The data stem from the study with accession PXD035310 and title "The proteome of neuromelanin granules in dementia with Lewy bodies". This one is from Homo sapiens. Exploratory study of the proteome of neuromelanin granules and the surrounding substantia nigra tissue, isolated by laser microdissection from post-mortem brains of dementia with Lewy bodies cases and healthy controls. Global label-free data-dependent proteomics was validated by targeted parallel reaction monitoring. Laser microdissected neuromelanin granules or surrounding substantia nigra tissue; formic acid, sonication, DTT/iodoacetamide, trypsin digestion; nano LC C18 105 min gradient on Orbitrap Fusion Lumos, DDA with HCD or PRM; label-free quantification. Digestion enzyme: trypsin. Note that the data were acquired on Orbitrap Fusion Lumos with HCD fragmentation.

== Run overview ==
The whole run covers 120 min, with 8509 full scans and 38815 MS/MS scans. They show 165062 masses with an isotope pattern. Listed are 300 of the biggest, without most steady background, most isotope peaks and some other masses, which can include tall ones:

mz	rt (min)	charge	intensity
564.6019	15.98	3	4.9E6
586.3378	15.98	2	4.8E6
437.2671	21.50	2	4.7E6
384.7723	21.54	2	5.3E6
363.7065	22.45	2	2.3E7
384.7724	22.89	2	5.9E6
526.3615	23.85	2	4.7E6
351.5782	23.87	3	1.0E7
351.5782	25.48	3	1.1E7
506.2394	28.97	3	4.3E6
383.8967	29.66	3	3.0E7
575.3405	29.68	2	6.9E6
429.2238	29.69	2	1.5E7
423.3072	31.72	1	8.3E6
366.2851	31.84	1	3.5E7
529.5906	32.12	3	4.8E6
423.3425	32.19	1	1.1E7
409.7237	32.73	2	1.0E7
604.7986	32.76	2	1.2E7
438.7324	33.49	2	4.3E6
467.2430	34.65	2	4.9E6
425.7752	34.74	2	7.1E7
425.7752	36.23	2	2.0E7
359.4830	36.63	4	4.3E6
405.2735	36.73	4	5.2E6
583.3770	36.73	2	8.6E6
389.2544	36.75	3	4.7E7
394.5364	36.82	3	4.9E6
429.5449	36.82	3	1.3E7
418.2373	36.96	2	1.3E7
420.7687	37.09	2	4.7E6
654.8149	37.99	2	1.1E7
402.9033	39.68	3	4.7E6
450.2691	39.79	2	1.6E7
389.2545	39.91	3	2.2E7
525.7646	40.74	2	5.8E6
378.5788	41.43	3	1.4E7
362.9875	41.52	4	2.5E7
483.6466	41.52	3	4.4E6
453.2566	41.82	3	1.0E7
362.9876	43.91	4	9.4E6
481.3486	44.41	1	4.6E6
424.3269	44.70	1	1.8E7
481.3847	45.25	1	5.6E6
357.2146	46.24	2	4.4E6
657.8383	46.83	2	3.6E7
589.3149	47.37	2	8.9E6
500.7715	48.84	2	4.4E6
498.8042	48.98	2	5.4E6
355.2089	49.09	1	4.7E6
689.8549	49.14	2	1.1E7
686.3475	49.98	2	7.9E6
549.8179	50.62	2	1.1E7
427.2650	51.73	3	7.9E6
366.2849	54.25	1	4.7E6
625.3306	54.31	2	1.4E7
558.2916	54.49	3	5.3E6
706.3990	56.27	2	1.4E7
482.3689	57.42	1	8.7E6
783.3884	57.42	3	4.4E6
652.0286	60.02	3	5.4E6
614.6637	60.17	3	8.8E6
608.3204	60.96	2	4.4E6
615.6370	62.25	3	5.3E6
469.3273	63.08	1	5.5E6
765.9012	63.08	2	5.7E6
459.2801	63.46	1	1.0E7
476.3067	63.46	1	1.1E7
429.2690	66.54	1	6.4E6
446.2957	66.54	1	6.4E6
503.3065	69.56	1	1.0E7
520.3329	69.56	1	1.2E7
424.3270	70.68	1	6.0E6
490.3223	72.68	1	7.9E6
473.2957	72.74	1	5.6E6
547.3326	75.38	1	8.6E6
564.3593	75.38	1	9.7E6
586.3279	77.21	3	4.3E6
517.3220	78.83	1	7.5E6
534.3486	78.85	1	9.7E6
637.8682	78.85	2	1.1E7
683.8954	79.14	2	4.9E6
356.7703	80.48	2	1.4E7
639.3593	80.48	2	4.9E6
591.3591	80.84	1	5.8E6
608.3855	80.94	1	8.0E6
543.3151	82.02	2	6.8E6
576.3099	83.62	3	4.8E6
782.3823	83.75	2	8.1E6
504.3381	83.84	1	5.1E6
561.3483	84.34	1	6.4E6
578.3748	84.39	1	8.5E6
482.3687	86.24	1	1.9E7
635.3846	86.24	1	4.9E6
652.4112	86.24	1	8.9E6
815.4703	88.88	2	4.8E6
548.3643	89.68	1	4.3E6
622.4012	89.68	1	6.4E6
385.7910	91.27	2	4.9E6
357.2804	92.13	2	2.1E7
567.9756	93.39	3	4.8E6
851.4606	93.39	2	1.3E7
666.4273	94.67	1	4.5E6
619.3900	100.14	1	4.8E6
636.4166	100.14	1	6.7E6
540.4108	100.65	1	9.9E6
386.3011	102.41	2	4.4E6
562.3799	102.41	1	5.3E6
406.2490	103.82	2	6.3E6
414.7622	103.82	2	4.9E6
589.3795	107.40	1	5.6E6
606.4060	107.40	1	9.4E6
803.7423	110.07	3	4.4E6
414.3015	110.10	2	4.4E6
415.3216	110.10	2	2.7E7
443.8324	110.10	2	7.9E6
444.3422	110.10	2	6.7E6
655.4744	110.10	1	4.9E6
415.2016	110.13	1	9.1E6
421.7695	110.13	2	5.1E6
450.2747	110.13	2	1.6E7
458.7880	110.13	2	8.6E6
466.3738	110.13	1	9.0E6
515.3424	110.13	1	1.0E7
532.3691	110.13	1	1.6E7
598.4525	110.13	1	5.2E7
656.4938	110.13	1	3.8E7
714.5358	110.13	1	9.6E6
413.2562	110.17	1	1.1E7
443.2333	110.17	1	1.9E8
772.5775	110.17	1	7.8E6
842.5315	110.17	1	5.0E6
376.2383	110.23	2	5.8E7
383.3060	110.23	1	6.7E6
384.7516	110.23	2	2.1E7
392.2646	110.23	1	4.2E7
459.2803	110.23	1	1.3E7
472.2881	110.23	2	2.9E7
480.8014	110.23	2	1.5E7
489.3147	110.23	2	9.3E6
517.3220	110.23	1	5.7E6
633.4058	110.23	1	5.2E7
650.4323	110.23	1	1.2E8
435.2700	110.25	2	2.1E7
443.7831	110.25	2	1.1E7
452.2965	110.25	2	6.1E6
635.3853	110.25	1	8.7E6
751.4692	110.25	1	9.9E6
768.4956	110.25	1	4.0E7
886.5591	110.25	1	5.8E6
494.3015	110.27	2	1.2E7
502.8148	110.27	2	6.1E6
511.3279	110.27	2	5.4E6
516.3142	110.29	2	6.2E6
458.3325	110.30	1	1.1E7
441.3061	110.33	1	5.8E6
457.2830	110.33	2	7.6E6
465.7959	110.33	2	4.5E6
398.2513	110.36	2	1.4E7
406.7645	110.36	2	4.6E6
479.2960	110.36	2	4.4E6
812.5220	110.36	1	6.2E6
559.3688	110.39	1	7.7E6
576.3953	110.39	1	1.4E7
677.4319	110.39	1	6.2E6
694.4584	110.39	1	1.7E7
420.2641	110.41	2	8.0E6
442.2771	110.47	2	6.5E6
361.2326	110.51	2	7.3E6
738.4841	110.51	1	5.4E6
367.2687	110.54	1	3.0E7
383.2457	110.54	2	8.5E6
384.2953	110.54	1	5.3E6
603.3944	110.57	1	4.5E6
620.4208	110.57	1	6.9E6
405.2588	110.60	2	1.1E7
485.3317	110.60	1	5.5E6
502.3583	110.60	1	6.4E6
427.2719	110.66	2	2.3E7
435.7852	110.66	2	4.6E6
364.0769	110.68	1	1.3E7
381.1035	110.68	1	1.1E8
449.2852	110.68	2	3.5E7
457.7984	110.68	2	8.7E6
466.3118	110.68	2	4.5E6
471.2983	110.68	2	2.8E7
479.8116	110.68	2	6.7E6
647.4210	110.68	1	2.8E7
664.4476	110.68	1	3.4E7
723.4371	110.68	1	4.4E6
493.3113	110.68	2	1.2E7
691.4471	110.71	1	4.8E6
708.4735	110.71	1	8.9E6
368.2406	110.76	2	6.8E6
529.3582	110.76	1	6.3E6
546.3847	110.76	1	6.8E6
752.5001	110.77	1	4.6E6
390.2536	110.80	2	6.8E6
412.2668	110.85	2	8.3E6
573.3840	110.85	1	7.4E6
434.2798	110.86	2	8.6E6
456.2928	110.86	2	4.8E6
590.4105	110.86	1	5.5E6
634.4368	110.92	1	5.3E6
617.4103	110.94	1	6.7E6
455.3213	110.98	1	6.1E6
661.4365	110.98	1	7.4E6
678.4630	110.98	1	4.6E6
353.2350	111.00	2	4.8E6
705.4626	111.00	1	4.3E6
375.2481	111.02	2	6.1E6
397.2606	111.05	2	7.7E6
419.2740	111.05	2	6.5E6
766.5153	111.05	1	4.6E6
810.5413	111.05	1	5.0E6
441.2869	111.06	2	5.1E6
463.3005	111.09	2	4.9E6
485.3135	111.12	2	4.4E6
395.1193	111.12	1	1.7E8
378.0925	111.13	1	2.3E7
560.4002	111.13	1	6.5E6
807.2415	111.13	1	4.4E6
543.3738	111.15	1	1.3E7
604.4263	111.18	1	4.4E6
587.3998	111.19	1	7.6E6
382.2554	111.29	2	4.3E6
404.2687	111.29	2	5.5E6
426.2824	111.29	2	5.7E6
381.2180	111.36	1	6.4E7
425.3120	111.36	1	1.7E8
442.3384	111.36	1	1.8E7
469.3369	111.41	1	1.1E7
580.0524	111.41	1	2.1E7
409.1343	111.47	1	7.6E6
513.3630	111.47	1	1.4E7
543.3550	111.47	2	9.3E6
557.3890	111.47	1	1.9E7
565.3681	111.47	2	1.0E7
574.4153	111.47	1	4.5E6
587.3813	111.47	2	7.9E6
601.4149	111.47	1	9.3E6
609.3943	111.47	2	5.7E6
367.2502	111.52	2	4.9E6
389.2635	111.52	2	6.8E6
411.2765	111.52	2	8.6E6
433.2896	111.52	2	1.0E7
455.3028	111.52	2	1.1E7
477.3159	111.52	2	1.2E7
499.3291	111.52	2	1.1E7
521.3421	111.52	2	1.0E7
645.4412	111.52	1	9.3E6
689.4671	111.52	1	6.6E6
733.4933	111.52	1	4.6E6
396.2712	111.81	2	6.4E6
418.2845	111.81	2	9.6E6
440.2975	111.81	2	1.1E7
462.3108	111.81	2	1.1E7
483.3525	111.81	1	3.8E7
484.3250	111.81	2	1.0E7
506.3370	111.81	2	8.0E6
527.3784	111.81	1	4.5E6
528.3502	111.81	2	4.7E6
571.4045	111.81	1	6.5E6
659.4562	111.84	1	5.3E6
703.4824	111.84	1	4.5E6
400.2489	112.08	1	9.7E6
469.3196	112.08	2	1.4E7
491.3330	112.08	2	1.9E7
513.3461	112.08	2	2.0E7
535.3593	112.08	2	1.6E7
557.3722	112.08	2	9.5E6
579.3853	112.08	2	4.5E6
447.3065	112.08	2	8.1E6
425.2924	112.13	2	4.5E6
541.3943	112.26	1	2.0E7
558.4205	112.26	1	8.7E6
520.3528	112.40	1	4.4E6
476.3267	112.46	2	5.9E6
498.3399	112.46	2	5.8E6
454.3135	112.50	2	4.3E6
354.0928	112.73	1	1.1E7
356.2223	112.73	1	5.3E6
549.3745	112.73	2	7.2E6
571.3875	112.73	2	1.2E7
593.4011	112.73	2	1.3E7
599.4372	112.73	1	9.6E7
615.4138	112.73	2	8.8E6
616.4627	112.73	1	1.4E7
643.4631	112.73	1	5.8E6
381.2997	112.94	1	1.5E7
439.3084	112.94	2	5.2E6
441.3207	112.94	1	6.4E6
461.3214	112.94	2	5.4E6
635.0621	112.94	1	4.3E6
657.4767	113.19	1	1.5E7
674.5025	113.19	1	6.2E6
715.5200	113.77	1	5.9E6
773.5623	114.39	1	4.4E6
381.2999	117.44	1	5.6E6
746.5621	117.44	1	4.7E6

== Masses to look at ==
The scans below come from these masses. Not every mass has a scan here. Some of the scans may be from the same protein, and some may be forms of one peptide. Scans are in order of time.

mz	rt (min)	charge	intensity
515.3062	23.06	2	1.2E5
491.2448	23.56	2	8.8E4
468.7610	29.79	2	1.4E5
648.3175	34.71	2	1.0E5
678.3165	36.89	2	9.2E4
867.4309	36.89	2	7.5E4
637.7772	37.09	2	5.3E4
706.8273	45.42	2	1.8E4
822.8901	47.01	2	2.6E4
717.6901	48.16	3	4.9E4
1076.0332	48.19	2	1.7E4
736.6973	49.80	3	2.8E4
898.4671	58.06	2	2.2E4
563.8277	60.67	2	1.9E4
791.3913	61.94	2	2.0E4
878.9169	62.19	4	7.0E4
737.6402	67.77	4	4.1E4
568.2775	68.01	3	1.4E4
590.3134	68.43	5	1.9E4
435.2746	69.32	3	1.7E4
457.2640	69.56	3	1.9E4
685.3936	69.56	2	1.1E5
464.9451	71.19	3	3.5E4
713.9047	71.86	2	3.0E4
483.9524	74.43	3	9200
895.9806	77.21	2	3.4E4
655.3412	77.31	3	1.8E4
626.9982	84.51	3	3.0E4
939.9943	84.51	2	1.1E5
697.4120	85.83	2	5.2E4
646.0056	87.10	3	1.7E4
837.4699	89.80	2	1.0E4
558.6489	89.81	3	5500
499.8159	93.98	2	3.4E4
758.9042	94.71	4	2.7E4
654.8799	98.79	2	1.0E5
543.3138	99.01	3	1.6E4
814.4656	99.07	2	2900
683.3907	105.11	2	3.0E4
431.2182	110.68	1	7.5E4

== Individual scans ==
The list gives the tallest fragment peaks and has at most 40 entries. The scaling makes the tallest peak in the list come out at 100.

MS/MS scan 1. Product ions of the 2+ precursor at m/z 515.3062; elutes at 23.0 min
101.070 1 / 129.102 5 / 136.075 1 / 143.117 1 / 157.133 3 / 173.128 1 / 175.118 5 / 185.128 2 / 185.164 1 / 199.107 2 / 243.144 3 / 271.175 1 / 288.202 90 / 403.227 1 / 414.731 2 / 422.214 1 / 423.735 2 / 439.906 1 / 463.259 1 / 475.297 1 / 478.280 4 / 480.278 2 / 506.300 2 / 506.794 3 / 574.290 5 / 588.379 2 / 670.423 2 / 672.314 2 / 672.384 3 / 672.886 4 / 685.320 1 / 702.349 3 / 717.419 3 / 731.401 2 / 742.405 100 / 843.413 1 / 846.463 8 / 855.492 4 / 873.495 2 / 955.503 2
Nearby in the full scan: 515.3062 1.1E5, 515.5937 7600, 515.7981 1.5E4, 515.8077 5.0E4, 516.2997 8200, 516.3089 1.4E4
Labelled peaks: {"175.118": "y1", "288.202": "y2", "731.401": "y6", "742.405": "b7", "855.492": "b8", "271.175": "y2-NH3", "243.144": "y4-H2O++", "199.107": "b4-NH3++", "506.300": "prec-H2O++", "506.794": "prec-NH3++"}
ID: KGLDLTNLR (possible, 60%); other (possible, 40%)

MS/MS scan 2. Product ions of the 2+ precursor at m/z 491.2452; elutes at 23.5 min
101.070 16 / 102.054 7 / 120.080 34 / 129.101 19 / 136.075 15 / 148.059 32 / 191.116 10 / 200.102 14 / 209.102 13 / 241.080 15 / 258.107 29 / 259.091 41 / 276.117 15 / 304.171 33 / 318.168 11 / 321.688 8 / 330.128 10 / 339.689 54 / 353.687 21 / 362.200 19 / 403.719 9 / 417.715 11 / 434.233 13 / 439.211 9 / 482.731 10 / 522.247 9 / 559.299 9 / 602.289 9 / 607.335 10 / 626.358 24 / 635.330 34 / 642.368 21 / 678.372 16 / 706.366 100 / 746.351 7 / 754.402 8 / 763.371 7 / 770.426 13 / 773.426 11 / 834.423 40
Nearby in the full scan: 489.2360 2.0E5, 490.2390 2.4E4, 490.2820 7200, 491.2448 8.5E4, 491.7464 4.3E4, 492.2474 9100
Labelled peaks: {"148.059": "y1", "276.117": "y2", "763.371": "y6", "522.247": "b4", "635.330": "b5", "318.168": "b5++", "706.366": "b6", "353.687": "b6++", "834.423": "b7", "417.715": "b7++", "258.107": "y2-H2O", "259.091": "y2-NH3", "330.128": "y3-NH3", "746.351": "y6-NH3", "642.368": "b6-CH4SO", "770.426": "b7-CH4SO", "191.116": "a2", "607.335": "a5", "678.372": "a6", "482.731": "prec-NH3++", "200.102": "AQ internal", "101.070": "Imm-Q", "102.054": "Imm-E", "120.080": "Imm-F"}
ID: FARM[+15.9949]LAQE (probable, 95%)

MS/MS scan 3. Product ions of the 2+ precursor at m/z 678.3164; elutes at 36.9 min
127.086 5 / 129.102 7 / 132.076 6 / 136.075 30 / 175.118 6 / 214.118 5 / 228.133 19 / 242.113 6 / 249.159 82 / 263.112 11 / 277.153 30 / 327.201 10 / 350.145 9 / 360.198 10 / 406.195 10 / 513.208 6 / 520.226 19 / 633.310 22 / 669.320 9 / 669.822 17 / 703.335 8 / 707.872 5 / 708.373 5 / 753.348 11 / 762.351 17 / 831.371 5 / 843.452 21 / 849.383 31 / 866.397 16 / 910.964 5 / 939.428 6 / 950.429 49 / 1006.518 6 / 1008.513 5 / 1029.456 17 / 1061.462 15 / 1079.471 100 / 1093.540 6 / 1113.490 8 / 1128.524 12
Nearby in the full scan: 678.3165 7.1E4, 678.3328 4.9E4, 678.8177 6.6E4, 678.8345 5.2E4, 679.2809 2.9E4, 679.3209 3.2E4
Labelled peaks: {"175.118": "y1", "360.198": "y4", "520.226": "y5", "633.310": "y6", "762.351": "y7", "849.383": "y8", "950.429": "y9", "1079.471": "y10", "277.153": "b2", "406.195": "b3", "831.371": "y8-H2O", "1061.462": "y10-H2O", "249.159": "a2", "136.075": "Imm-Y"}
ID: YIETSELC[+57.0215]GGAR (confident, 99%)
Probably co-isolated: INVYYNEAAGNK (2+), giving b2 228.133, b3 327.201, y7 703.335, y8 866.397, y9 1029.456, y10 1128.524

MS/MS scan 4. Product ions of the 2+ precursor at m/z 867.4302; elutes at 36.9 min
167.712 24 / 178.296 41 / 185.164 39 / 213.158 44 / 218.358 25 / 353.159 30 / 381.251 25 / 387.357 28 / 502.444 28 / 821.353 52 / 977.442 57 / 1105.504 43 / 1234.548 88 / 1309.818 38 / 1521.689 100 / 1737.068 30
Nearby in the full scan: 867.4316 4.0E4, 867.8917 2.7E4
Labelled peaks: {"821.353": "y8", "977.442": "y9", "1105.504": "y10", "1234.548": "y11", "1521.689": "y14", "213.158": "b2", "185.164": "a2"}
ID: VISSIEQK[+27.9949]TSADGNEK (possible, 40%); other (possible, 60%)

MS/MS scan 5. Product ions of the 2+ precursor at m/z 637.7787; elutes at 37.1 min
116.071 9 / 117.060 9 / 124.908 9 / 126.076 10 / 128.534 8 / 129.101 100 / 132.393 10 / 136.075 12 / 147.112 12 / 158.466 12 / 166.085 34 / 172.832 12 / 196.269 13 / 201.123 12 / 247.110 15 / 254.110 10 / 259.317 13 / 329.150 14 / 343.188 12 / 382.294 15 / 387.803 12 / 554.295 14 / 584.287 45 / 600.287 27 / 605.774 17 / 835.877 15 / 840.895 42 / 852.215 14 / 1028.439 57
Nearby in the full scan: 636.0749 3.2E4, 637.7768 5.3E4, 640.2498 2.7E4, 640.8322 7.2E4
Labelled peaks: {"147.112": "y1", "129.101": "y1-H2O", "136.075": "Imm-Y"}
ID: KC[+57.0215]YEC[+57.0215]DKSGK (possible, 55%); other (possible, 45%)

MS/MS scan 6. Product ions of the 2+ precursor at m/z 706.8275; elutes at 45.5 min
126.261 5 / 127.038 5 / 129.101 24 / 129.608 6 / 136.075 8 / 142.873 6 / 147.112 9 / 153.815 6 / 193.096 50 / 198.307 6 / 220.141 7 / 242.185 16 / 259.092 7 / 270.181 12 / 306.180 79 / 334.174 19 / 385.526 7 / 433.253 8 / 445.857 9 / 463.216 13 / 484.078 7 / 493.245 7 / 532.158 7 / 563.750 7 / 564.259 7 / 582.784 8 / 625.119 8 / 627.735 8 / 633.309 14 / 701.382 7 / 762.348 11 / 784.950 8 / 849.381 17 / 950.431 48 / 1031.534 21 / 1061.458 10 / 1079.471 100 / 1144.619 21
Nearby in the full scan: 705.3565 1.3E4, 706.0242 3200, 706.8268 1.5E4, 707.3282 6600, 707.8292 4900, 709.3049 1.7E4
Labelled peaks: {"633.309": "y6", "762.348": "y7", "849.381": "y8", "950.431": "y9", "1079.471": "y10", "334.174": "b2", "463.216": "b3", "564.259": "b4", "1061.458": "y10-H2O", "193.096": "a1", "306.180": "a2", "136.075": "Imm-Y"}
ID: [+57.0215]-YIETSELC[+57.0215]GGAR (unlikely, 35%); other (likely, 65%)

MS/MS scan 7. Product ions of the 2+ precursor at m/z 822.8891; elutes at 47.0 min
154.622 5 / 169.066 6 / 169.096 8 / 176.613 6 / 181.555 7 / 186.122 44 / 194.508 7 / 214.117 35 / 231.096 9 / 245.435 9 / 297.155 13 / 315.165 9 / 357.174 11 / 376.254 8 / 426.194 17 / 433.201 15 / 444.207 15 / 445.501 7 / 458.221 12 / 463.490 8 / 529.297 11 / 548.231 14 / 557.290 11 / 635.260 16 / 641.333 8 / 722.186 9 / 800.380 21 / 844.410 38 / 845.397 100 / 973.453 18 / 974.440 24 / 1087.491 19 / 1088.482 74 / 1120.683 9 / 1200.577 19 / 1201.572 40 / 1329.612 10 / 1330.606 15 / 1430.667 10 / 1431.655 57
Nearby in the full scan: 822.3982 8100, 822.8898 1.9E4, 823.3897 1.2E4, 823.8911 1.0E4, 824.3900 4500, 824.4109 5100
Labelled peaks: {"433.201": "y3", "548.231": "y4", "635.260": "y5", "845.397": "y7", "974.440": "y8", "1088.482": "y9", "1201.572": "y10", "1330.606": "y11", "1431.655": "y12", "214.117": "b2", "315.165": "b3", "444.207": "b4", "557.290": "b5", "800.380": "b7", "297.155": "b3-H2O", "426.194": "b4-H2O", "186.122": "a2", "529.297": "a5", "231.096": "TE internal", "357.174": "ELN internal", "458.221": "TELN internal"}
ID: NVTELNEPLSN[+0.9840]EER (confident, 99%)

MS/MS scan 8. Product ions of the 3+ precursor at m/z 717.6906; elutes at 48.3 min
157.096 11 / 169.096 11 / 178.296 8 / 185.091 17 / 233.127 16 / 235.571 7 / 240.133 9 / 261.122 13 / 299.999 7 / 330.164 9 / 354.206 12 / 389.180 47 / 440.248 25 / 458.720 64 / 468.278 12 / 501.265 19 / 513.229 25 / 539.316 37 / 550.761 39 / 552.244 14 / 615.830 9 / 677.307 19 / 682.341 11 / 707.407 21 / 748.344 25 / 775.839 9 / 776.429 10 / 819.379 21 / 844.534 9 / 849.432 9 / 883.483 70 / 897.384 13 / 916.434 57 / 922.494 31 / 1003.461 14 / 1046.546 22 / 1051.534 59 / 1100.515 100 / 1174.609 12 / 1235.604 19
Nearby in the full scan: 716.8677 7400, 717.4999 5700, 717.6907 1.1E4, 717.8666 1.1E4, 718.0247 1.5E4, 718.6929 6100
Labelled peaks: {"677.307": "y7", "748.344": "y8", "819.379": "y9", "916.434": "y10", "458.720": "y10++", "1003.461": "y11", "1100.515": "y12", "550.761": "y12++", "468.278": "b5", "539.316": "b6", "707.407": "b8", "922.494": "b10", "1051.534": "b11", "1235.604": "b13", "776.429": "b9-H2O", "157.096": "PS-CO internal", "169.096": "AP internal", "185.091": "PS internal", "240.133": "APA internal", "440.248": "PSALA internal", "513.229": "PASQE internal"}
ID: VPSALAPASQEPSPAASAEADGK (probable, 90%)
Probably co-isolated: PYQYPALTPEQK (2+), giving b2 261.122, b3 389.180, y4 501.265, b4 552.244, y8 883.483, y9 1046.546, y10 1174.609

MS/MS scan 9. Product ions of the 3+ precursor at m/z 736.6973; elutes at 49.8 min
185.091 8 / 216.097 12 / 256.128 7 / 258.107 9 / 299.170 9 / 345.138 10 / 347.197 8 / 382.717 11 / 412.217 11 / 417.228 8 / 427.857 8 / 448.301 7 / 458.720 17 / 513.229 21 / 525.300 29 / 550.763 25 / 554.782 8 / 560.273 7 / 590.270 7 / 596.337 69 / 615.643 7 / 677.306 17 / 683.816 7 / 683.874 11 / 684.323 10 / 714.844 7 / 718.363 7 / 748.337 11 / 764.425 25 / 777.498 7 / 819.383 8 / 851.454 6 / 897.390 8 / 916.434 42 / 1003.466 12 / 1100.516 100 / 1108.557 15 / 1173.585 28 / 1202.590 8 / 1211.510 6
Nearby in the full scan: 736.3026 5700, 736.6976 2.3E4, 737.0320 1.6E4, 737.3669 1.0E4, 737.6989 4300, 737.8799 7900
Against scan 8, this peptide measures about 57.02 Da heavier. Shared peaks include scan 8's y7, y8, y9, y10, y10++, y11, y12 and y12++. Shifted by that mass: that scan's b5 to 525.300, b6 to 596.337, b8 to 764.425, b11 to 1108.557.
Labelled peaks: {"590.270": "y6", "677.306": "y7", "748.337": "y8", "819.383": "y9", "916.434": "y10", "458.720": "y10++", "1003.466": "y11", "1100.516": "y12", "550.763": "y12++", "412.217": "b4", "525.300": "b5", "596.337": "b6", "764.425": "b8", "851.454": "b9", "1108.557": "b11", "185.091": "PS internal", "216.097": "SQ internal", "256.128": "PSA internal", "258.107": "QE internal", "345.138": "SQE internal", "513.229": "PASQE internal"}
ID: [+57.0215]-VPSALAPASQEPSPAASAEADGK (likely, 75%); other (unlikely, 25%)

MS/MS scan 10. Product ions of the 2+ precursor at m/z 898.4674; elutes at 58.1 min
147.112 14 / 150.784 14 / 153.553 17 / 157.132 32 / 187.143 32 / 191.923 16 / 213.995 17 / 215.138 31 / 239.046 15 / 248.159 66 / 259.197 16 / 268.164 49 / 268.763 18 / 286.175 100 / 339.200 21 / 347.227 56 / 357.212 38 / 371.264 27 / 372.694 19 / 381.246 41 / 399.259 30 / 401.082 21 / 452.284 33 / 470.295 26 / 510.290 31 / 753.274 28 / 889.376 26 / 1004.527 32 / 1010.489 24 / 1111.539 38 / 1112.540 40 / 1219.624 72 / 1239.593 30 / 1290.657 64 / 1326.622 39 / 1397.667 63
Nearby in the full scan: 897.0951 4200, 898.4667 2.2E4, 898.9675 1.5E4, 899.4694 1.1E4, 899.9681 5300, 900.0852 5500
Labelled peaks: {"147.112": "y1", "248.159": "y2", "347.227": "y3", "510.290": "y4", "1010.489": "y8", "1111.539": "y9", "1239.593": "y10", "1326.622": "y11", "1397.667": "y12", "286.175": "b3", "399.259": "b4", "470.295": "b5", "268.164": "b3-H2O", "381.246": "b4-H2O", "452.284": "b5-H2O", "157.132": "a2", "371.264": "a4", "187.143": "IT-CO internal", "215.138": "IT internal", "1112.540": "y9 M+1"}
ID: AITIASQTNC[+57.0215]P[+15.9949]LYVTK (likely, 70%); other (unlikely, 30%)

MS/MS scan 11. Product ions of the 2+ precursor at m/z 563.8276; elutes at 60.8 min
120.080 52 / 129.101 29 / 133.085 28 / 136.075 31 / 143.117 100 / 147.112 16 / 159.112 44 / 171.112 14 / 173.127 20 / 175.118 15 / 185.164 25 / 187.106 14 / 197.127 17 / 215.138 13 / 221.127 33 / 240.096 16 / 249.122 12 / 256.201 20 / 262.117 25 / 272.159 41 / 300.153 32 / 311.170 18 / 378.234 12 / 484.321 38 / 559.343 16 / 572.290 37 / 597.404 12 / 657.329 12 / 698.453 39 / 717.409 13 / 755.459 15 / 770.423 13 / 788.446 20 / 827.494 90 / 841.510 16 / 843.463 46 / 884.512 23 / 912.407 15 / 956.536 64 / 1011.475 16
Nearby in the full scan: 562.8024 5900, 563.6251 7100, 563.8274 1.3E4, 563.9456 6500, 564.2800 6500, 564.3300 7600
Labelled peaks: {"175.118": "y1", "484.321": "y4", "597.404": "y5", "698.453": "y6", "827.494": "y7", "956.536": "y8", "171.112": "b1", "300.153": "b2", "143.117": "a1", "272.159": "a2"}
ID: [+57.0215]-LEETLPVIR (probable, 85%); other (unlikely, 15%)

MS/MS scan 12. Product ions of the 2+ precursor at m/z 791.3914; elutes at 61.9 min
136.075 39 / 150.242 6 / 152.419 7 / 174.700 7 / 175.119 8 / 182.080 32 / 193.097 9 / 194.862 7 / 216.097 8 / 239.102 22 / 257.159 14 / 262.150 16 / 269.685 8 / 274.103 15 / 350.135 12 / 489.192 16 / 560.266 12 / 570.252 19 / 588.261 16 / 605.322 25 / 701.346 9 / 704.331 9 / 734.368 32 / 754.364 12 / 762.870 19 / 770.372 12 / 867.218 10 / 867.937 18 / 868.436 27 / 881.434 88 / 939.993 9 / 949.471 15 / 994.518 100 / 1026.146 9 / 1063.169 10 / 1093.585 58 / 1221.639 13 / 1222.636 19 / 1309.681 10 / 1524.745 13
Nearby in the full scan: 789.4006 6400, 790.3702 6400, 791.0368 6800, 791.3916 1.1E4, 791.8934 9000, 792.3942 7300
Labelled peaks: {"175.119": "y1", "262.150": "y2", "605.322": "y5", "734.368": "y6", "881.434": "y7", "994.518": "y8", "1093.585": "y9", "1221.639": "y10", "274.103": "b3", "489.192": "b5", "588.261": "b6", "701.346": "b7", "570.252": "b6-H2O", "560.266": "a6", "216.097": "SQ internal", "1222.636": "y10 M+1"}
ID: SGESQVLFETEISR (confident, 99%)

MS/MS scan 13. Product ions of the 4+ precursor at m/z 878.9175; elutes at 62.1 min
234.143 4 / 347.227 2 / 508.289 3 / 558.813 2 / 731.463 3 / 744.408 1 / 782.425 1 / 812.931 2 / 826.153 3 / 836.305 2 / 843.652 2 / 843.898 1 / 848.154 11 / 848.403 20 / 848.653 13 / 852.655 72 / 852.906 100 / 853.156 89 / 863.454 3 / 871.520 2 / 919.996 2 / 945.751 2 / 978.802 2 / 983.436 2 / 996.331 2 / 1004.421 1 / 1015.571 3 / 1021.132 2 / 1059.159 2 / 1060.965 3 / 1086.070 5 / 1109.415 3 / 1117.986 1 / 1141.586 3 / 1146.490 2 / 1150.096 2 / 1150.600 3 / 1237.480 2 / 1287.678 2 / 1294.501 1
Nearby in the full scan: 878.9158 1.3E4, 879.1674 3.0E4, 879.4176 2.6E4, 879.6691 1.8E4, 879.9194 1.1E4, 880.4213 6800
Labelled peaks: none
ID: unassigned

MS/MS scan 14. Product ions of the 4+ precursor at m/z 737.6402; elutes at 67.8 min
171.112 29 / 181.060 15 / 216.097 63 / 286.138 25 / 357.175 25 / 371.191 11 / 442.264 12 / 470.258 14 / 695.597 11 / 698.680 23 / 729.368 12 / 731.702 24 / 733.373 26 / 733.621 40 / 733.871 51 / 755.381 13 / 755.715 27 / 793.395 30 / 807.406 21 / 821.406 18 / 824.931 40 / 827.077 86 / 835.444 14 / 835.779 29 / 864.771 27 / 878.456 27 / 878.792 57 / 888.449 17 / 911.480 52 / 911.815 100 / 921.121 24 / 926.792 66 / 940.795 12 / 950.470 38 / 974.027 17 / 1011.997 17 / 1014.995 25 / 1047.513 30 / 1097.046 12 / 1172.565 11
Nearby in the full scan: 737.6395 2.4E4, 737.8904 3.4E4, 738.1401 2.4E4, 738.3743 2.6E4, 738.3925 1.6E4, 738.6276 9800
Labelled peaks: {"824.931": "y15++", "974.027": "y17++", "835.444": "y22+++", "878.456": "y23+++", "911.480": "y24+++", "216.097": "b2", "733.373": "prec-NH3++++", "357.175": "QVE internal", "733.621": "prec-NH3++++ M+1", "733.871": "prec-NH3++++ M+2", "835.779": "y22+++ M+1", "878.792": "y23+++ M+1", "911.815": "y24+++ M+1"}
ID: SQVETDDLILK[+57.0215]PGVVHVIDVDRGEEK (unlikely, 30%); other (likely, 70%)

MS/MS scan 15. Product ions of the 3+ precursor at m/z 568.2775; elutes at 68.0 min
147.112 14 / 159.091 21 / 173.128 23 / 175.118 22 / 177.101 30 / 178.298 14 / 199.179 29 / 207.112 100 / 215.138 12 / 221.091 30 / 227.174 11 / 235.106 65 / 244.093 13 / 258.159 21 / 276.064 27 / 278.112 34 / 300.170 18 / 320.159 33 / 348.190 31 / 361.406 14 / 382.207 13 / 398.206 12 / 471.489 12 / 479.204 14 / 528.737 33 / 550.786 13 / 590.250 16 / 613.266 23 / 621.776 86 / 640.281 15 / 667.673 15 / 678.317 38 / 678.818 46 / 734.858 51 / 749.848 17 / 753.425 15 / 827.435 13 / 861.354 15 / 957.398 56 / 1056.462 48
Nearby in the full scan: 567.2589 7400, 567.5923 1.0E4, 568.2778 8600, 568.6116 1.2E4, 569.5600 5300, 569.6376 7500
Labelled peaks: {"175.118": "y1", "957.398": "y7", "479.204": "y7++", "1056.462": "y8", "528.737": "y8++", "621.776": "y9++", "678.317": "y10++", "734.858": "y11++", "235.106": "b2", "348.190": "b3", "613.266": "y9-NH3++", "207.112": "a2", "199.179": "LI-CO internal", "227.174": "LI internal", "244.093": "NE internal", "300.170": "IW internal", "159.091": "Imm-W", "678.818": "y10++ M+1"}
ID: SFLIWVNEEDH[+57.0215]TR (possible, 40%); SFLIWVNEED[+57.0215]HTR (unlikely, 10%); SFLIWVNE[+57.0215]EDHTR (unlikely, 10%); SFLIWVNEE[+57.0215]DHTR (unlikely, 10%); other (unlikely, 30%)
Too few site-determining ions to place the modification firmly.

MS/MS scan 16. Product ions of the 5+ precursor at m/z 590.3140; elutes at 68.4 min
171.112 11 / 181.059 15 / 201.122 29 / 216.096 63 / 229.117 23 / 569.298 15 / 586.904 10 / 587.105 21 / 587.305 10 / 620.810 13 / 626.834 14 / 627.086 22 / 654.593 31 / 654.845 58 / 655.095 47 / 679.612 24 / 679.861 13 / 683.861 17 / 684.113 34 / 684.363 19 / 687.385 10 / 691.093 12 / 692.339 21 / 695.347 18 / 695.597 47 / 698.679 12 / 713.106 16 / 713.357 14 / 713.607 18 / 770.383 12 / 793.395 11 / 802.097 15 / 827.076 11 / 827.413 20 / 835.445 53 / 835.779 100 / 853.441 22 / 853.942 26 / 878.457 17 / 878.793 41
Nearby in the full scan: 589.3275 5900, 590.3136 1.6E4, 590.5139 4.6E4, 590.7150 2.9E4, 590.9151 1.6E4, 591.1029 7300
Labelled peaks: none
ID: unknown

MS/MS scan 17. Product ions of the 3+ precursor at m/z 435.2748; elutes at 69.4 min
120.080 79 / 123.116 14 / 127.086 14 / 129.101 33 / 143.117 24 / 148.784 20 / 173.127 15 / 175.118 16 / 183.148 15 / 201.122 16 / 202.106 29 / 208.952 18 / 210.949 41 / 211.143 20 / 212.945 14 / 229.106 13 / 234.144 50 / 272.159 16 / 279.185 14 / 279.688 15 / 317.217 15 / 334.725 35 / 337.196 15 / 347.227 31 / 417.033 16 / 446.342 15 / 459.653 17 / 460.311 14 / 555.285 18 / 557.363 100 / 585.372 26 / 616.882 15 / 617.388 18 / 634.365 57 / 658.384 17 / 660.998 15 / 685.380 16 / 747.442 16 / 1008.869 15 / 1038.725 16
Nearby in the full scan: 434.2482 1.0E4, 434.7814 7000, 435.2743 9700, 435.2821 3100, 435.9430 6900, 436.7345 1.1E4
Labelled peaks: {"234.144": "y2", "347.227": "y3", "460.311": "y4", "557.363": "y5", "279.185": "y5++", "616.882": "y11++", "634.365": "b6", "747.442": "b7", "129.101": "y1-H2O", "617.388": "y11++ M+1"}
ID: AGVHIK[+27.9949]LPLLSK (probable, 90%)

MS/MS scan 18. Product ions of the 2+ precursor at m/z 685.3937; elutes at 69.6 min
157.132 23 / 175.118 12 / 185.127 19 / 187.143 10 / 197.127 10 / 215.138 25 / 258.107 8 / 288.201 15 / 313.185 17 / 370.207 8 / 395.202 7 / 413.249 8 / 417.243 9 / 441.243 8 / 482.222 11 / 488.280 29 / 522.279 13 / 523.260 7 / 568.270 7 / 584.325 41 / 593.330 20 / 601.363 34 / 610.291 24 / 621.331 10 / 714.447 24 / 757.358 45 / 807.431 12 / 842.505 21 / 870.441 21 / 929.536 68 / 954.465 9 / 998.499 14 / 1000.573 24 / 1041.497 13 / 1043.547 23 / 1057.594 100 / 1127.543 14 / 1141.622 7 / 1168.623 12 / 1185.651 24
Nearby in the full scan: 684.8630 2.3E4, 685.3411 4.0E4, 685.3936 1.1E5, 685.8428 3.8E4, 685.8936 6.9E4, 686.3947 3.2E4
Labelled peaks: {"175.118": "y1", "288.201": "y2", "417.243": "y3", "488.280": "y4", "601.363": "y5", "714.447": "y6", "842.505": "y7", "929.536": "y8", "1000.573": "y9", "1057.594": "y10", "1185.651": "y11", "593.330": "y11++", "185.127": "b2", "313.185": "b3", "370.207": "b4", "441.243": "b5", "1168.623": "y11-NH3", "584.325": "y11-H2O++", "157.132": "a2", "413.249": "a5"}
ID: ALQGASQIIAEIR (confident, 99%)
Probably co-isolated: ELEQLFSQYGR (2+), giving y3 395.202, y4 523.260, y5 610.291, y6 757.358, y7 870.441, y8 998.499, y9 1127.543

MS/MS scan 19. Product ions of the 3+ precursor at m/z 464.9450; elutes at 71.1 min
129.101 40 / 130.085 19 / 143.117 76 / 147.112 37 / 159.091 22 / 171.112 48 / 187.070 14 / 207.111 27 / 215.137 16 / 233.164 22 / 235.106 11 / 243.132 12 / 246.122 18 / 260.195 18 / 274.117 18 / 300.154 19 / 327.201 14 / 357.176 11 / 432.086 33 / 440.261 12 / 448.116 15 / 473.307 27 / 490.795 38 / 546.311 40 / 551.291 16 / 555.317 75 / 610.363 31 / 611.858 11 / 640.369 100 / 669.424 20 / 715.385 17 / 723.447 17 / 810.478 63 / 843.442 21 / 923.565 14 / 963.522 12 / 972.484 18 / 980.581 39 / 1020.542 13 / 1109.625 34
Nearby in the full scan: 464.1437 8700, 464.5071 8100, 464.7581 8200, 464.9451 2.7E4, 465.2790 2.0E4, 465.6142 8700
Labelled peaks: {"147.112": "y1", "260.195": "y2", "473.307": "y4", "610.363": "y5", "723.447": "y6", "810.478": "y7", "923.565": "y8", "980.581": "y9", "490.795": "y9++", "1109.625": "y10", "555.317": "y10++", "611.858": "y11++", "640.369": "y12++", "171.112": "b2", "129.101": "y1-H2O", "130.085": "y1-NH3", "546.311": "y10-H2O++", "143.117": "a2", "187.070": "EG internal", "215.137": "IE-CO internal", "243.132": "IE internal", "300.154": "GIE internal", "327.201": "NVL internal", "357.176": "GIEG internal"}
ID: LGIEGLSLHNVLK (confident, 99%)

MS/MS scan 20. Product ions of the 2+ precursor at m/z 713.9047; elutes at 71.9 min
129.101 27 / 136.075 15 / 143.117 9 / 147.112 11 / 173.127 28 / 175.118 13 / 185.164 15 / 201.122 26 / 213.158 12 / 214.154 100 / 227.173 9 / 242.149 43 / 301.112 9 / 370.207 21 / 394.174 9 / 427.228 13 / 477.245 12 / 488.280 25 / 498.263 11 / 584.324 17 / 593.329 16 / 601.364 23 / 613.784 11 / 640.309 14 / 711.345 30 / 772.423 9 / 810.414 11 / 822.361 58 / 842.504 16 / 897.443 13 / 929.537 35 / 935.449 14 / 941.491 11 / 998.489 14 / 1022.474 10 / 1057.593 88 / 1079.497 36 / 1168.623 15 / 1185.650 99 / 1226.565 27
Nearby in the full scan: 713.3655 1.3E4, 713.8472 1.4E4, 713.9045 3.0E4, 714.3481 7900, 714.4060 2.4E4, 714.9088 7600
Against scan 18, the neutral mass is about 57.02 Da heavier. Shared peaks include scan 18's y1, y4, y5, y7, y8, y10, y11 and y11++. Shifted by that mass: that scan's b2 to 242.149, b3 to 370.207, b4 to 427.228, b5 to 498.263.
Labelled peaks: {"175.118": "y1", "488.280": "y4", "601.364": "y5", "842.504": "y7", "929.537": "y8", "1057.593": "y10", "1185.650": "y11", "593.329": "y11++", "242.149": "b2", "370.207": "b3", "427.228": "b4", "498.263": "b5", "1168.623": "y11-NH3", "584.324": "y11-H2O++", "214.154": "a2", "227.173": "II internal"}
ID: [+57.0215]-ALQGASQIIAEIR (possible, 60%); other (possible, 40%)

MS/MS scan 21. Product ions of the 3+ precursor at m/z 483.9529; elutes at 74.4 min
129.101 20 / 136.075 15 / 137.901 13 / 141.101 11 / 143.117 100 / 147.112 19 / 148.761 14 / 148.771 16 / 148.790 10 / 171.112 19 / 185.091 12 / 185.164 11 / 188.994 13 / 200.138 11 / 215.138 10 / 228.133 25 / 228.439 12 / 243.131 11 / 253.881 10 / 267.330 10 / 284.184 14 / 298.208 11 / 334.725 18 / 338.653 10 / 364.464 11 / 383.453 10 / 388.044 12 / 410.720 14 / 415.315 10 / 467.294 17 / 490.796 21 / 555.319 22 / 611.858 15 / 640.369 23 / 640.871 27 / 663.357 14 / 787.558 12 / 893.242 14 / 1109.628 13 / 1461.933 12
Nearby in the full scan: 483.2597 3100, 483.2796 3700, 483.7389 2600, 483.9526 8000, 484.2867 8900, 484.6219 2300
Compared with scan 19, this peptide measures about 57.02 Da heavier. Shared peaks include that scan's y1, y9++, y10, y10++ and y11++. Moved by the same mass: scan 19's b2 to 228.133.
Labelled peaks: {"147.112": "y1", "490.796": "y9++", "1109.628": "y10", "555.319": "y10++", "611.858": "y11++", "171.112": "b1", "228.133": "b2", "640.369": "b6", "129.101": "y1-H2O", "143.117": "a1", "200.138": "a2", "215.138": "IE-CO internal", "243.131": "IE internal"}
ID: [+57.0215]-LGIEGLSLHNVLK (probable, 85%); other (unlikely, 15%)

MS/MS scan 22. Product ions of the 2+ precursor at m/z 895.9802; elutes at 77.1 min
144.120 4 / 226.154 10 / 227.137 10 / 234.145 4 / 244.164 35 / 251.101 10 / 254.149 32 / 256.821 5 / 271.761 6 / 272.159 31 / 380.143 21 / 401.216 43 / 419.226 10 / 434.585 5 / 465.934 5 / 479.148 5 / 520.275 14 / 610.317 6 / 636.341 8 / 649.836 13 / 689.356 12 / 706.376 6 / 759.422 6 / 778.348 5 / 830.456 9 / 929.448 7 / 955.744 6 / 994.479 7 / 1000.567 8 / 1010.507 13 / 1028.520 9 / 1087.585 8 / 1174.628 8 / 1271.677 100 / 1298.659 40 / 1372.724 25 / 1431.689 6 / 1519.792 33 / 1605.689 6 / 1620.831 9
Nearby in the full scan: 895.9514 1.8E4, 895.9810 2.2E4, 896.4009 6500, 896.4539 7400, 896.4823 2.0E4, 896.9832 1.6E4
Labelled peaks: {"244.164": "y2", "759.422": "y7", "830.456": "y8", "1000.567": "y10", "1087.585": "y11", "1174.628": "y12", "1271.677": "y13", "636.341": "y13++", "1372.724": "y14", "1519.792": "y15", "1620.831": "y16", "272.159": "b2", "419.226": "b3", "520.275": "b4", "226.154": "y2-H2O", "227.137": "y2-NH3", "254.149": "b2-H2O", "401.216": "b3-H2O"}
ID: [+57.0215]-ITFTPSSGIASEVTVPK (likely, 80%); other (unlikely, 20%)

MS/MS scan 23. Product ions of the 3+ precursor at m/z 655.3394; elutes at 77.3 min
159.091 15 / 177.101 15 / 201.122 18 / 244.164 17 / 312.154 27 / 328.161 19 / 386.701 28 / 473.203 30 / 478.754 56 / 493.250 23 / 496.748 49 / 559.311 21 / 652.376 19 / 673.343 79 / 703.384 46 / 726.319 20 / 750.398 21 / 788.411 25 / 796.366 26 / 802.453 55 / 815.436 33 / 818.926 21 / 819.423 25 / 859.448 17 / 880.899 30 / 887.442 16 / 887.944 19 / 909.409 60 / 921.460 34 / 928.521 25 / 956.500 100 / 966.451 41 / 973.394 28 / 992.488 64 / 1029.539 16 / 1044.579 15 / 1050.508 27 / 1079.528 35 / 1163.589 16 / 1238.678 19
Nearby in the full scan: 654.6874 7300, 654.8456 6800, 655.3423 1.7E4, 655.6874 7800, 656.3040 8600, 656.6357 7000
Labelled peaks: {"652.376": "y6", "815.436": "y7", "928.521": "y8", "1238.678": "y11", "818.926": "y14++", "328.161": "b3", "726.319": "b6", "159.091": "Imm-W", "819.423": "y14++ M+1"}
ID: [+57.0215]-VGNPWDPNVLYGPLHTK (unlikely, 35%); other (likely, 65%)

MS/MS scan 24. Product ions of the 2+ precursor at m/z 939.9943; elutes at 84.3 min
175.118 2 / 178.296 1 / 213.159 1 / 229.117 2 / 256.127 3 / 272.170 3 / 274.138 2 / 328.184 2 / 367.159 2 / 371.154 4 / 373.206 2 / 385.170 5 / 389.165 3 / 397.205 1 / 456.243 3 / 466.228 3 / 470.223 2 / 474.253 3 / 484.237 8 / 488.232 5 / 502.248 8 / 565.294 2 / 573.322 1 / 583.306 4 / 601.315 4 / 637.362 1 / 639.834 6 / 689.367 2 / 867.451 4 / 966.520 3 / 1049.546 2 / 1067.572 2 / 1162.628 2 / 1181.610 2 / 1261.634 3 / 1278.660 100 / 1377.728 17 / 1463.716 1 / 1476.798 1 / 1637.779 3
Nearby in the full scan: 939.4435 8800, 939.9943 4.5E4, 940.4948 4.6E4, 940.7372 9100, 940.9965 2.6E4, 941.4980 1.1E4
Labelled peaks: {"175.118": "y1", "637.362": "y5", "867.451": "y7", "966.520": "y8", "1067.572": "y9", "1181.610": "y10", "1278.660": "y11", "639.834": "y11++", "1377.728": "y12", "689.367": "y12++", "1476.798": "y13", "229.117": "b2", "502.248": "b5", "601.315": "b6", "1261.634": "y11-NH3", "385.170": "b4-H2O", "484.237": "b5-H2O", "583.306": "b6-H2O", "474.253": "a5", "573.322": "a6", "256.127": "SSV-H2O internal", "274.138": "SSV internal", "373.206": "SSVV internal", "389.165": "DSSV internal"}
ID: LDSSVVPNTVTEFTITR (confident, 99%)

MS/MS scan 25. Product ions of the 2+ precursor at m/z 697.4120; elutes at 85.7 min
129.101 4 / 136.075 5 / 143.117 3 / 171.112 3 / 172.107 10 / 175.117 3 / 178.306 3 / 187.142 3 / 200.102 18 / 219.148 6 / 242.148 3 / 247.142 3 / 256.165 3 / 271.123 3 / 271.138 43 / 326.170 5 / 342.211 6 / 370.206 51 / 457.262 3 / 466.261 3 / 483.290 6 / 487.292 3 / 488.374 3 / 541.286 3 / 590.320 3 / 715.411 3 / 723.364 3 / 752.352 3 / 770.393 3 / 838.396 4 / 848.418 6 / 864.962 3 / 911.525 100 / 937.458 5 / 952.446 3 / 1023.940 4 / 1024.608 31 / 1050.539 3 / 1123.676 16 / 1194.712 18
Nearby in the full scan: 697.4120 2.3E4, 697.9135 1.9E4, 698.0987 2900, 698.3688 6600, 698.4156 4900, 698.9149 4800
Labelled peaks: {"175.117": "y1", "487.292": "y4", "715.411": "y6", "911.525": "y8", "1024.608": "y9", "1123.676": "y10", "1194.712": "y11", "200.102": "b2", "271.138": "b3", "370.206": "b4", "483.290": "b5", "172.107": "a2", "342.211": "a4", "143.117": "AV-CO internal", "171.112": "AV internal", "242.148": "AAV internal"}
ID: [+57.0215]-AAAVLPVLDLAQR (likely, 70%); other (unlikely, 30%)

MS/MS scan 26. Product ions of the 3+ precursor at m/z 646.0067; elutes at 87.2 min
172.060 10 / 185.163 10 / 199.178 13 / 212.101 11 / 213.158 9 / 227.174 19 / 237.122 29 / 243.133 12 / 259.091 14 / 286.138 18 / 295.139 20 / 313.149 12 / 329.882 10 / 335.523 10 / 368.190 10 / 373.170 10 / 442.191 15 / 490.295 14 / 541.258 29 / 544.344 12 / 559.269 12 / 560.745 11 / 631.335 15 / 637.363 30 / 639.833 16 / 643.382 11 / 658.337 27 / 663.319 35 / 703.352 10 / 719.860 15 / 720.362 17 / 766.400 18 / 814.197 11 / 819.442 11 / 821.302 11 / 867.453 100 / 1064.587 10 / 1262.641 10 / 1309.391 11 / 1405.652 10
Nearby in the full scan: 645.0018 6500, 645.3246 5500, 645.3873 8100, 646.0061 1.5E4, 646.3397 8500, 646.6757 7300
Compared with scan 24, the neutral mass is about 57.02 Da heavier. Shared peaks include scan 24's y5, y7 and y11++. Shifted by that mass: that scan's b2 to 286.138, b5 to 559.269, b6 to 658.337.
Labelled peaks: {"490.295": "y4", "637.363": "y5", "766.400": "y6", "867.453": "y7", "639.833": "y11++", "286.138": "b2", "373.170": "b3", "559.269": "b5", "658.337": "b6", "442.191": "b4-H2O", "541.258": "b5-H2O", "212.101": "PN internal", "295.139": "PNT-H2O internal", "313.149": "PNT internal"}
ID: [+57.0215]-LDSSVVPNTVTEFTITR (likely, 70%); other (unlikely, 30%)

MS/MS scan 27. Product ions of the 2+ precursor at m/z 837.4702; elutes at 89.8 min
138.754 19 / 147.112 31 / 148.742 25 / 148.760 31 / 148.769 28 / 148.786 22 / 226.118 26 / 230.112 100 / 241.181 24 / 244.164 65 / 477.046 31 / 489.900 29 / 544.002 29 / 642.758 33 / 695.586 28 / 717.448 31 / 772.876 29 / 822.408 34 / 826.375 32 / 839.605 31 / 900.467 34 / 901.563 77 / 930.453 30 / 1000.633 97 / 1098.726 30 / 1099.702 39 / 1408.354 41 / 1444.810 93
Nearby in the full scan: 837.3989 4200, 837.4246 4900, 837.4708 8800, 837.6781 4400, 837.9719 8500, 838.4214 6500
Labelled peaks: {"147.112": "y1", "717.448": "y7", "901.563": "y9", "1000.633": "y10", "1099.702": "y11", "1444.810": "y14", "230.112": "b2"}
ID: TQEDTVVALSVTGILK (probable, 90%)

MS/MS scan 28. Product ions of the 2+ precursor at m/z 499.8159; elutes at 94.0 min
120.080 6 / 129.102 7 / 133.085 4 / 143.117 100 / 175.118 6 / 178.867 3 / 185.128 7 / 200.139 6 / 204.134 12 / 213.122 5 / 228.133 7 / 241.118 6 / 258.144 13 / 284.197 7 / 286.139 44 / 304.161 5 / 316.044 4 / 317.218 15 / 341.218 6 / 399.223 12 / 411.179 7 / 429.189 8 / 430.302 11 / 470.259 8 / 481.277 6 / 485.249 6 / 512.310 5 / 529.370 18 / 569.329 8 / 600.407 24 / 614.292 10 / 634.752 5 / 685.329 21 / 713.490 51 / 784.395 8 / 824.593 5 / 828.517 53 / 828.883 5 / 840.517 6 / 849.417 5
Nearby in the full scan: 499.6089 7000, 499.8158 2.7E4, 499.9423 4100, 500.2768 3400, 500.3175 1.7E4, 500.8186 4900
Labelled peaks: {"204.134": "y2", "317.218": "y3", "430.302": "y4", "529.370": "y5", "600.407": "y6", "713.490": "y7", "828.517": "y8", "286.139": "b2", "399.223": "b3", "470.259": "b4", "569.329": "b5", "129.102": "y1-H2O", "143.117": "a1", "258.144": "a2", "185.128": "LA internal", "284.197": "LAV internal"}
ID: [+57.0215]-IDLAVLLGK (probable, 85%); other (unlikely, 15%)

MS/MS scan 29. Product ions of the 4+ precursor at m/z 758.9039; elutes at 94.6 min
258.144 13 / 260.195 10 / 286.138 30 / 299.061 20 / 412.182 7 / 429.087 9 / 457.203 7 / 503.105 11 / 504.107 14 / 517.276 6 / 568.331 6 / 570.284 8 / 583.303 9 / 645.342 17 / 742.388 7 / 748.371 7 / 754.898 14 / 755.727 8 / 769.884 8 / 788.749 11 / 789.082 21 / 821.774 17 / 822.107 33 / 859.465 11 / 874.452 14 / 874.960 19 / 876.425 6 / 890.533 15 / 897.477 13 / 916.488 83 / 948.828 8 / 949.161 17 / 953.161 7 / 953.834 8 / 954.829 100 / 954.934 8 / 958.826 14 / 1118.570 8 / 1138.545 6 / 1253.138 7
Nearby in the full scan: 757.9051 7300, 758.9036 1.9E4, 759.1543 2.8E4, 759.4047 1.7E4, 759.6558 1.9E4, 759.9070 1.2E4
Labelled peaks: {"260.195": "y2", "890.533": "y8", "874.452": "y16++", "583.303": "y16+++", "755.727": "y20+++", "788.749": "y21+++", "821.774": "y22+++", "859.465": "y23+++", "897.477": "y24+++", "916.488": "y25+++", "954.829": "y26+++", "286.138": "b2", "457.203": "b4", "570.284": "b5", "258.144": "a2", "789.082": "y21+++ M+1", "822.107": "y22+++ M+1", "874.960": "y16++ M+1"}
ID: [+57.0215]-IDGNLVVRPYTPISSDDDKGFVDLVIK (unlikely, 30%); ID[+57.0215]GNLVVRPYTPISSDDDKGFVDLVIK (unlikely, 5%); other (likely, 65%)
Too few site-determining ions to place the modification firmly.

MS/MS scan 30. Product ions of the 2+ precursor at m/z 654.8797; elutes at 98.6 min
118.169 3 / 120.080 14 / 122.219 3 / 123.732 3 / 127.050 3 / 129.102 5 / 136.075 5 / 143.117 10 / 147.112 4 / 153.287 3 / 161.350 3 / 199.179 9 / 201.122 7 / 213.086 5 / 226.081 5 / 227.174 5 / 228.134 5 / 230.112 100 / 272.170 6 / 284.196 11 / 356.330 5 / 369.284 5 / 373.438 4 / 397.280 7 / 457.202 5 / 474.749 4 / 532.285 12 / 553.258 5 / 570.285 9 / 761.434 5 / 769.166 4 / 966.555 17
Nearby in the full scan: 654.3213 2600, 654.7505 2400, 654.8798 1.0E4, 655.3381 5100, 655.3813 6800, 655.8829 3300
Labelled peaks: {"230.112": "y2", "284.196": "b3", "397.280": "b4", "966.555": "b9", "213.086": "y2-NH3", "143.117": "a2", "369.284": "a4", "199.179": "LI-CO internal", "227.174": "LI internal", "457.202": "QNVD internal"}
ID: VALILQNVDLPN (probable, 90%)

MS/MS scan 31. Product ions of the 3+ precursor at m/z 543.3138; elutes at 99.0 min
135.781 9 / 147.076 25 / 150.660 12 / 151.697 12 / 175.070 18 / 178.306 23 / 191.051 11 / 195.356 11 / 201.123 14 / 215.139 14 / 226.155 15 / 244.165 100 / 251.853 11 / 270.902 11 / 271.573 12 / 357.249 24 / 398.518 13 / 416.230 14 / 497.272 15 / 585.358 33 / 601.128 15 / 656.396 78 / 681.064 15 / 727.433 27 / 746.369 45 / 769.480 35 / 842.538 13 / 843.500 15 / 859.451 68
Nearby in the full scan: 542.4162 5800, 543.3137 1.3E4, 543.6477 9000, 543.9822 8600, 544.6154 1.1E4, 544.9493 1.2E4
Labelled peaks: {"244.165": "y2", "357.249": "y3", "585.358": "y5", "656.396": "y6", "769.480": "y7", "727.433": "y13++", "175.070": "b2", "746.369": "b7", "859.451": "b8", "226.155": "y2-H2O", "147.076": "a2"}
ID: SSTNLKDILADLIPK (confident, 99%)

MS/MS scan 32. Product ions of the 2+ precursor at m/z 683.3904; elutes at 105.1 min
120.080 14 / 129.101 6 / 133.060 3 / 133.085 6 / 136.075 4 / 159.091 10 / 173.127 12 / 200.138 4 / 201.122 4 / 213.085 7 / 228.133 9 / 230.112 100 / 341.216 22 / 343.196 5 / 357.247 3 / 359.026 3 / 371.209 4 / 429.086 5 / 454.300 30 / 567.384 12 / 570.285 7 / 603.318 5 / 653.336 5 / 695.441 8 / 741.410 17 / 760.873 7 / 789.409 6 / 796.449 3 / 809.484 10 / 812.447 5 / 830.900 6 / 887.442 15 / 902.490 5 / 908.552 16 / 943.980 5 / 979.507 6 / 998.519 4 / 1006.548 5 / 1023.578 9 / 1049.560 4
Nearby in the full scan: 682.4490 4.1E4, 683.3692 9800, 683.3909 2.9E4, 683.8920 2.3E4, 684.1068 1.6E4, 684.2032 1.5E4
Relative to scan 30, this peptide measures about 57.02 Da heavier. Shared peaks include that scan's y2. Moved by the same mass: that scan's b3 to 341.216, b4 to 454.300, b9 to 1023.578.
Labelled peaks: {"133.060": "y1", "230.112": "y2", "343.196": "y3", "228.133": "b2", "341.216": "b3", "454.300": "b4", "567.384": "b5", "695.441": "b6", "809.484": "b7", "908.552": "b8", "1023.578": "b9", "213.085": "y2-NH3", "1006.548": "b9-NH3", "129.101": "a1", "200.138": "a2"}
ID: [+57.0215]-VALILQNVDLPN (likely, 70%); other (unlikely, 30%)

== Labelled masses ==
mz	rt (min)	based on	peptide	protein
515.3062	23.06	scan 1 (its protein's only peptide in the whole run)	KGLDLTNLR (uncertain)	ESYT3, if the peptide is right (rests on one peptide)
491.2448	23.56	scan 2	FARM[+15.9949]LAQE	CALML5
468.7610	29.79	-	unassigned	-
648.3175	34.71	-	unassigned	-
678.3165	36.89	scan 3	YIETSELC[+57.0215]GGAR	DNM1L
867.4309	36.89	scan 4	VISSIEQK[+27.9949]TSADGNEK (only a guess)	YWHAG, if the peptide is right
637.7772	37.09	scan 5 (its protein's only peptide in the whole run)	KC[+57.0215]YEC[+57.0215]DKSGK (uncertain)	ZNF705A (or a close relative), if the peptide is right (rests on one peptide)
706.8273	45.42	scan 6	[+57.0215]-YIETSELC[+57.0215]GGAR (only a guess)	DNM1L, if the peptide is right
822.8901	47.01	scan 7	NVTELNEPLSN[+0.9840]EER	YWHAG
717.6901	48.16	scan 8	VPSALAPASQEPSPAASAEADGK	DNM1L
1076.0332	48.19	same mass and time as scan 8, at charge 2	VPSALAPASQEPSPAASAEADGK	DNM1L
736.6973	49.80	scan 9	[+57.0215]-VPSALAPASQEPSPAASAEADGK (uncertain)	DNM1L, if the peptide is right
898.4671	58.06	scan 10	AITIASQTNC[+57.0215]P[+15.9949]LYVTK (uncertain)	DPYSL3, if the peptide is right
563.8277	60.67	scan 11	[+57.0215]-LEETLPVIR	GET3
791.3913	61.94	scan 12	SGESQVLFETEISR	HSPA13
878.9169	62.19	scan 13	unassigned	-
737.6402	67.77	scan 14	SQVETDDLILK[+57.0215]PGVVHVIDVDRGEEK (only a guess)	AQP4, if the peptide is right
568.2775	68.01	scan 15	SFLIWVNEEDH[+57.0215]TR (only a guess)	CKMT1A, if the peptide is right
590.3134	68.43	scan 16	unassigned	-
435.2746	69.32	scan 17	AGVHIK[+27.9949]LPLLSK	CKMT1A
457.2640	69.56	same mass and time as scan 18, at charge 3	ALQGASQIIAEIR	DNM1L
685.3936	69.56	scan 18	ALQGASQIIAEIR	DNM1L
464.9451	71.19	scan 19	LGIEGLSLHNVLK	UGGT1
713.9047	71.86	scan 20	[+57.0215]-ALQGASQIIAEIR (uncertain)	DNM1L, if the peptide is right
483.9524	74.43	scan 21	[+57.0215]-LGIEGLSLHNVLK	UGGT1
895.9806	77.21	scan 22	[+57.0215]-ITFTPSSGIASEVTVPK (uncertain)	TNR, if the peptide is right
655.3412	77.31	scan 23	[+57.0215]-VGNPWDPNVLYGPLHTK (only a guess)	ALDH7A1, if the peptide is right
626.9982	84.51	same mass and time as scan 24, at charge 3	LDSSVVPNTVTEFTITR	TNR
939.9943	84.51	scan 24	LDSSVVPNTVTEFTITR	TNR
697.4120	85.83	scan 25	[+57.0215]-AAAVLPVLDLAQR (uncertain)	NDUFV2, if the peptide is right
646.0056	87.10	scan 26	[+57.0215]-LDSSVVPNTVTEFTITR (uncertain)	TNR, if the peptide is right
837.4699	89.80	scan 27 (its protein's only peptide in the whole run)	TQEDTVVALSVTGILK	WDR7 (rests on one peptide)
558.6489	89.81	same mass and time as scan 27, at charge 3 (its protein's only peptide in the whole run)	TQEDTVVALSVTGILK	WDR7 (rests on one peptide)
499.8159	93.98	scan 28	[+57.0215]-IDLAVLLGK	UBAP2L
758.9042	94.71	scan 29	[+57.0215]-IDGNLVVRPYTPISSDDDKGFVDLVIK (only a guess)	CYB5R3, if the peptide is right
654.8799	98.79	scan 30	VALILQNVDLPN	GBE1
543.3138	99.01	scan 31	SSTNLKDILADLIPK	CS
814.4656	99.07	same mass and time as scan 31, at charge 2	SSTNLKDILADLIPK	CS
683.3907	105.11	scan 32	[+57.0215]-VALILQNVDLPN (uncertain)	GBE1, if the peptide is right
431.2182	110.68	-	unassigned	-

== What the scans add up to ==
- Scans 3, 8 and 18: 3 peptides of Dynamin-1-like protein (DNM1L, O00429). These scans cover residues 354-365, 536-558 and 719-731 of its 736 residues. Scans 6, 9 and 20 may belong here too.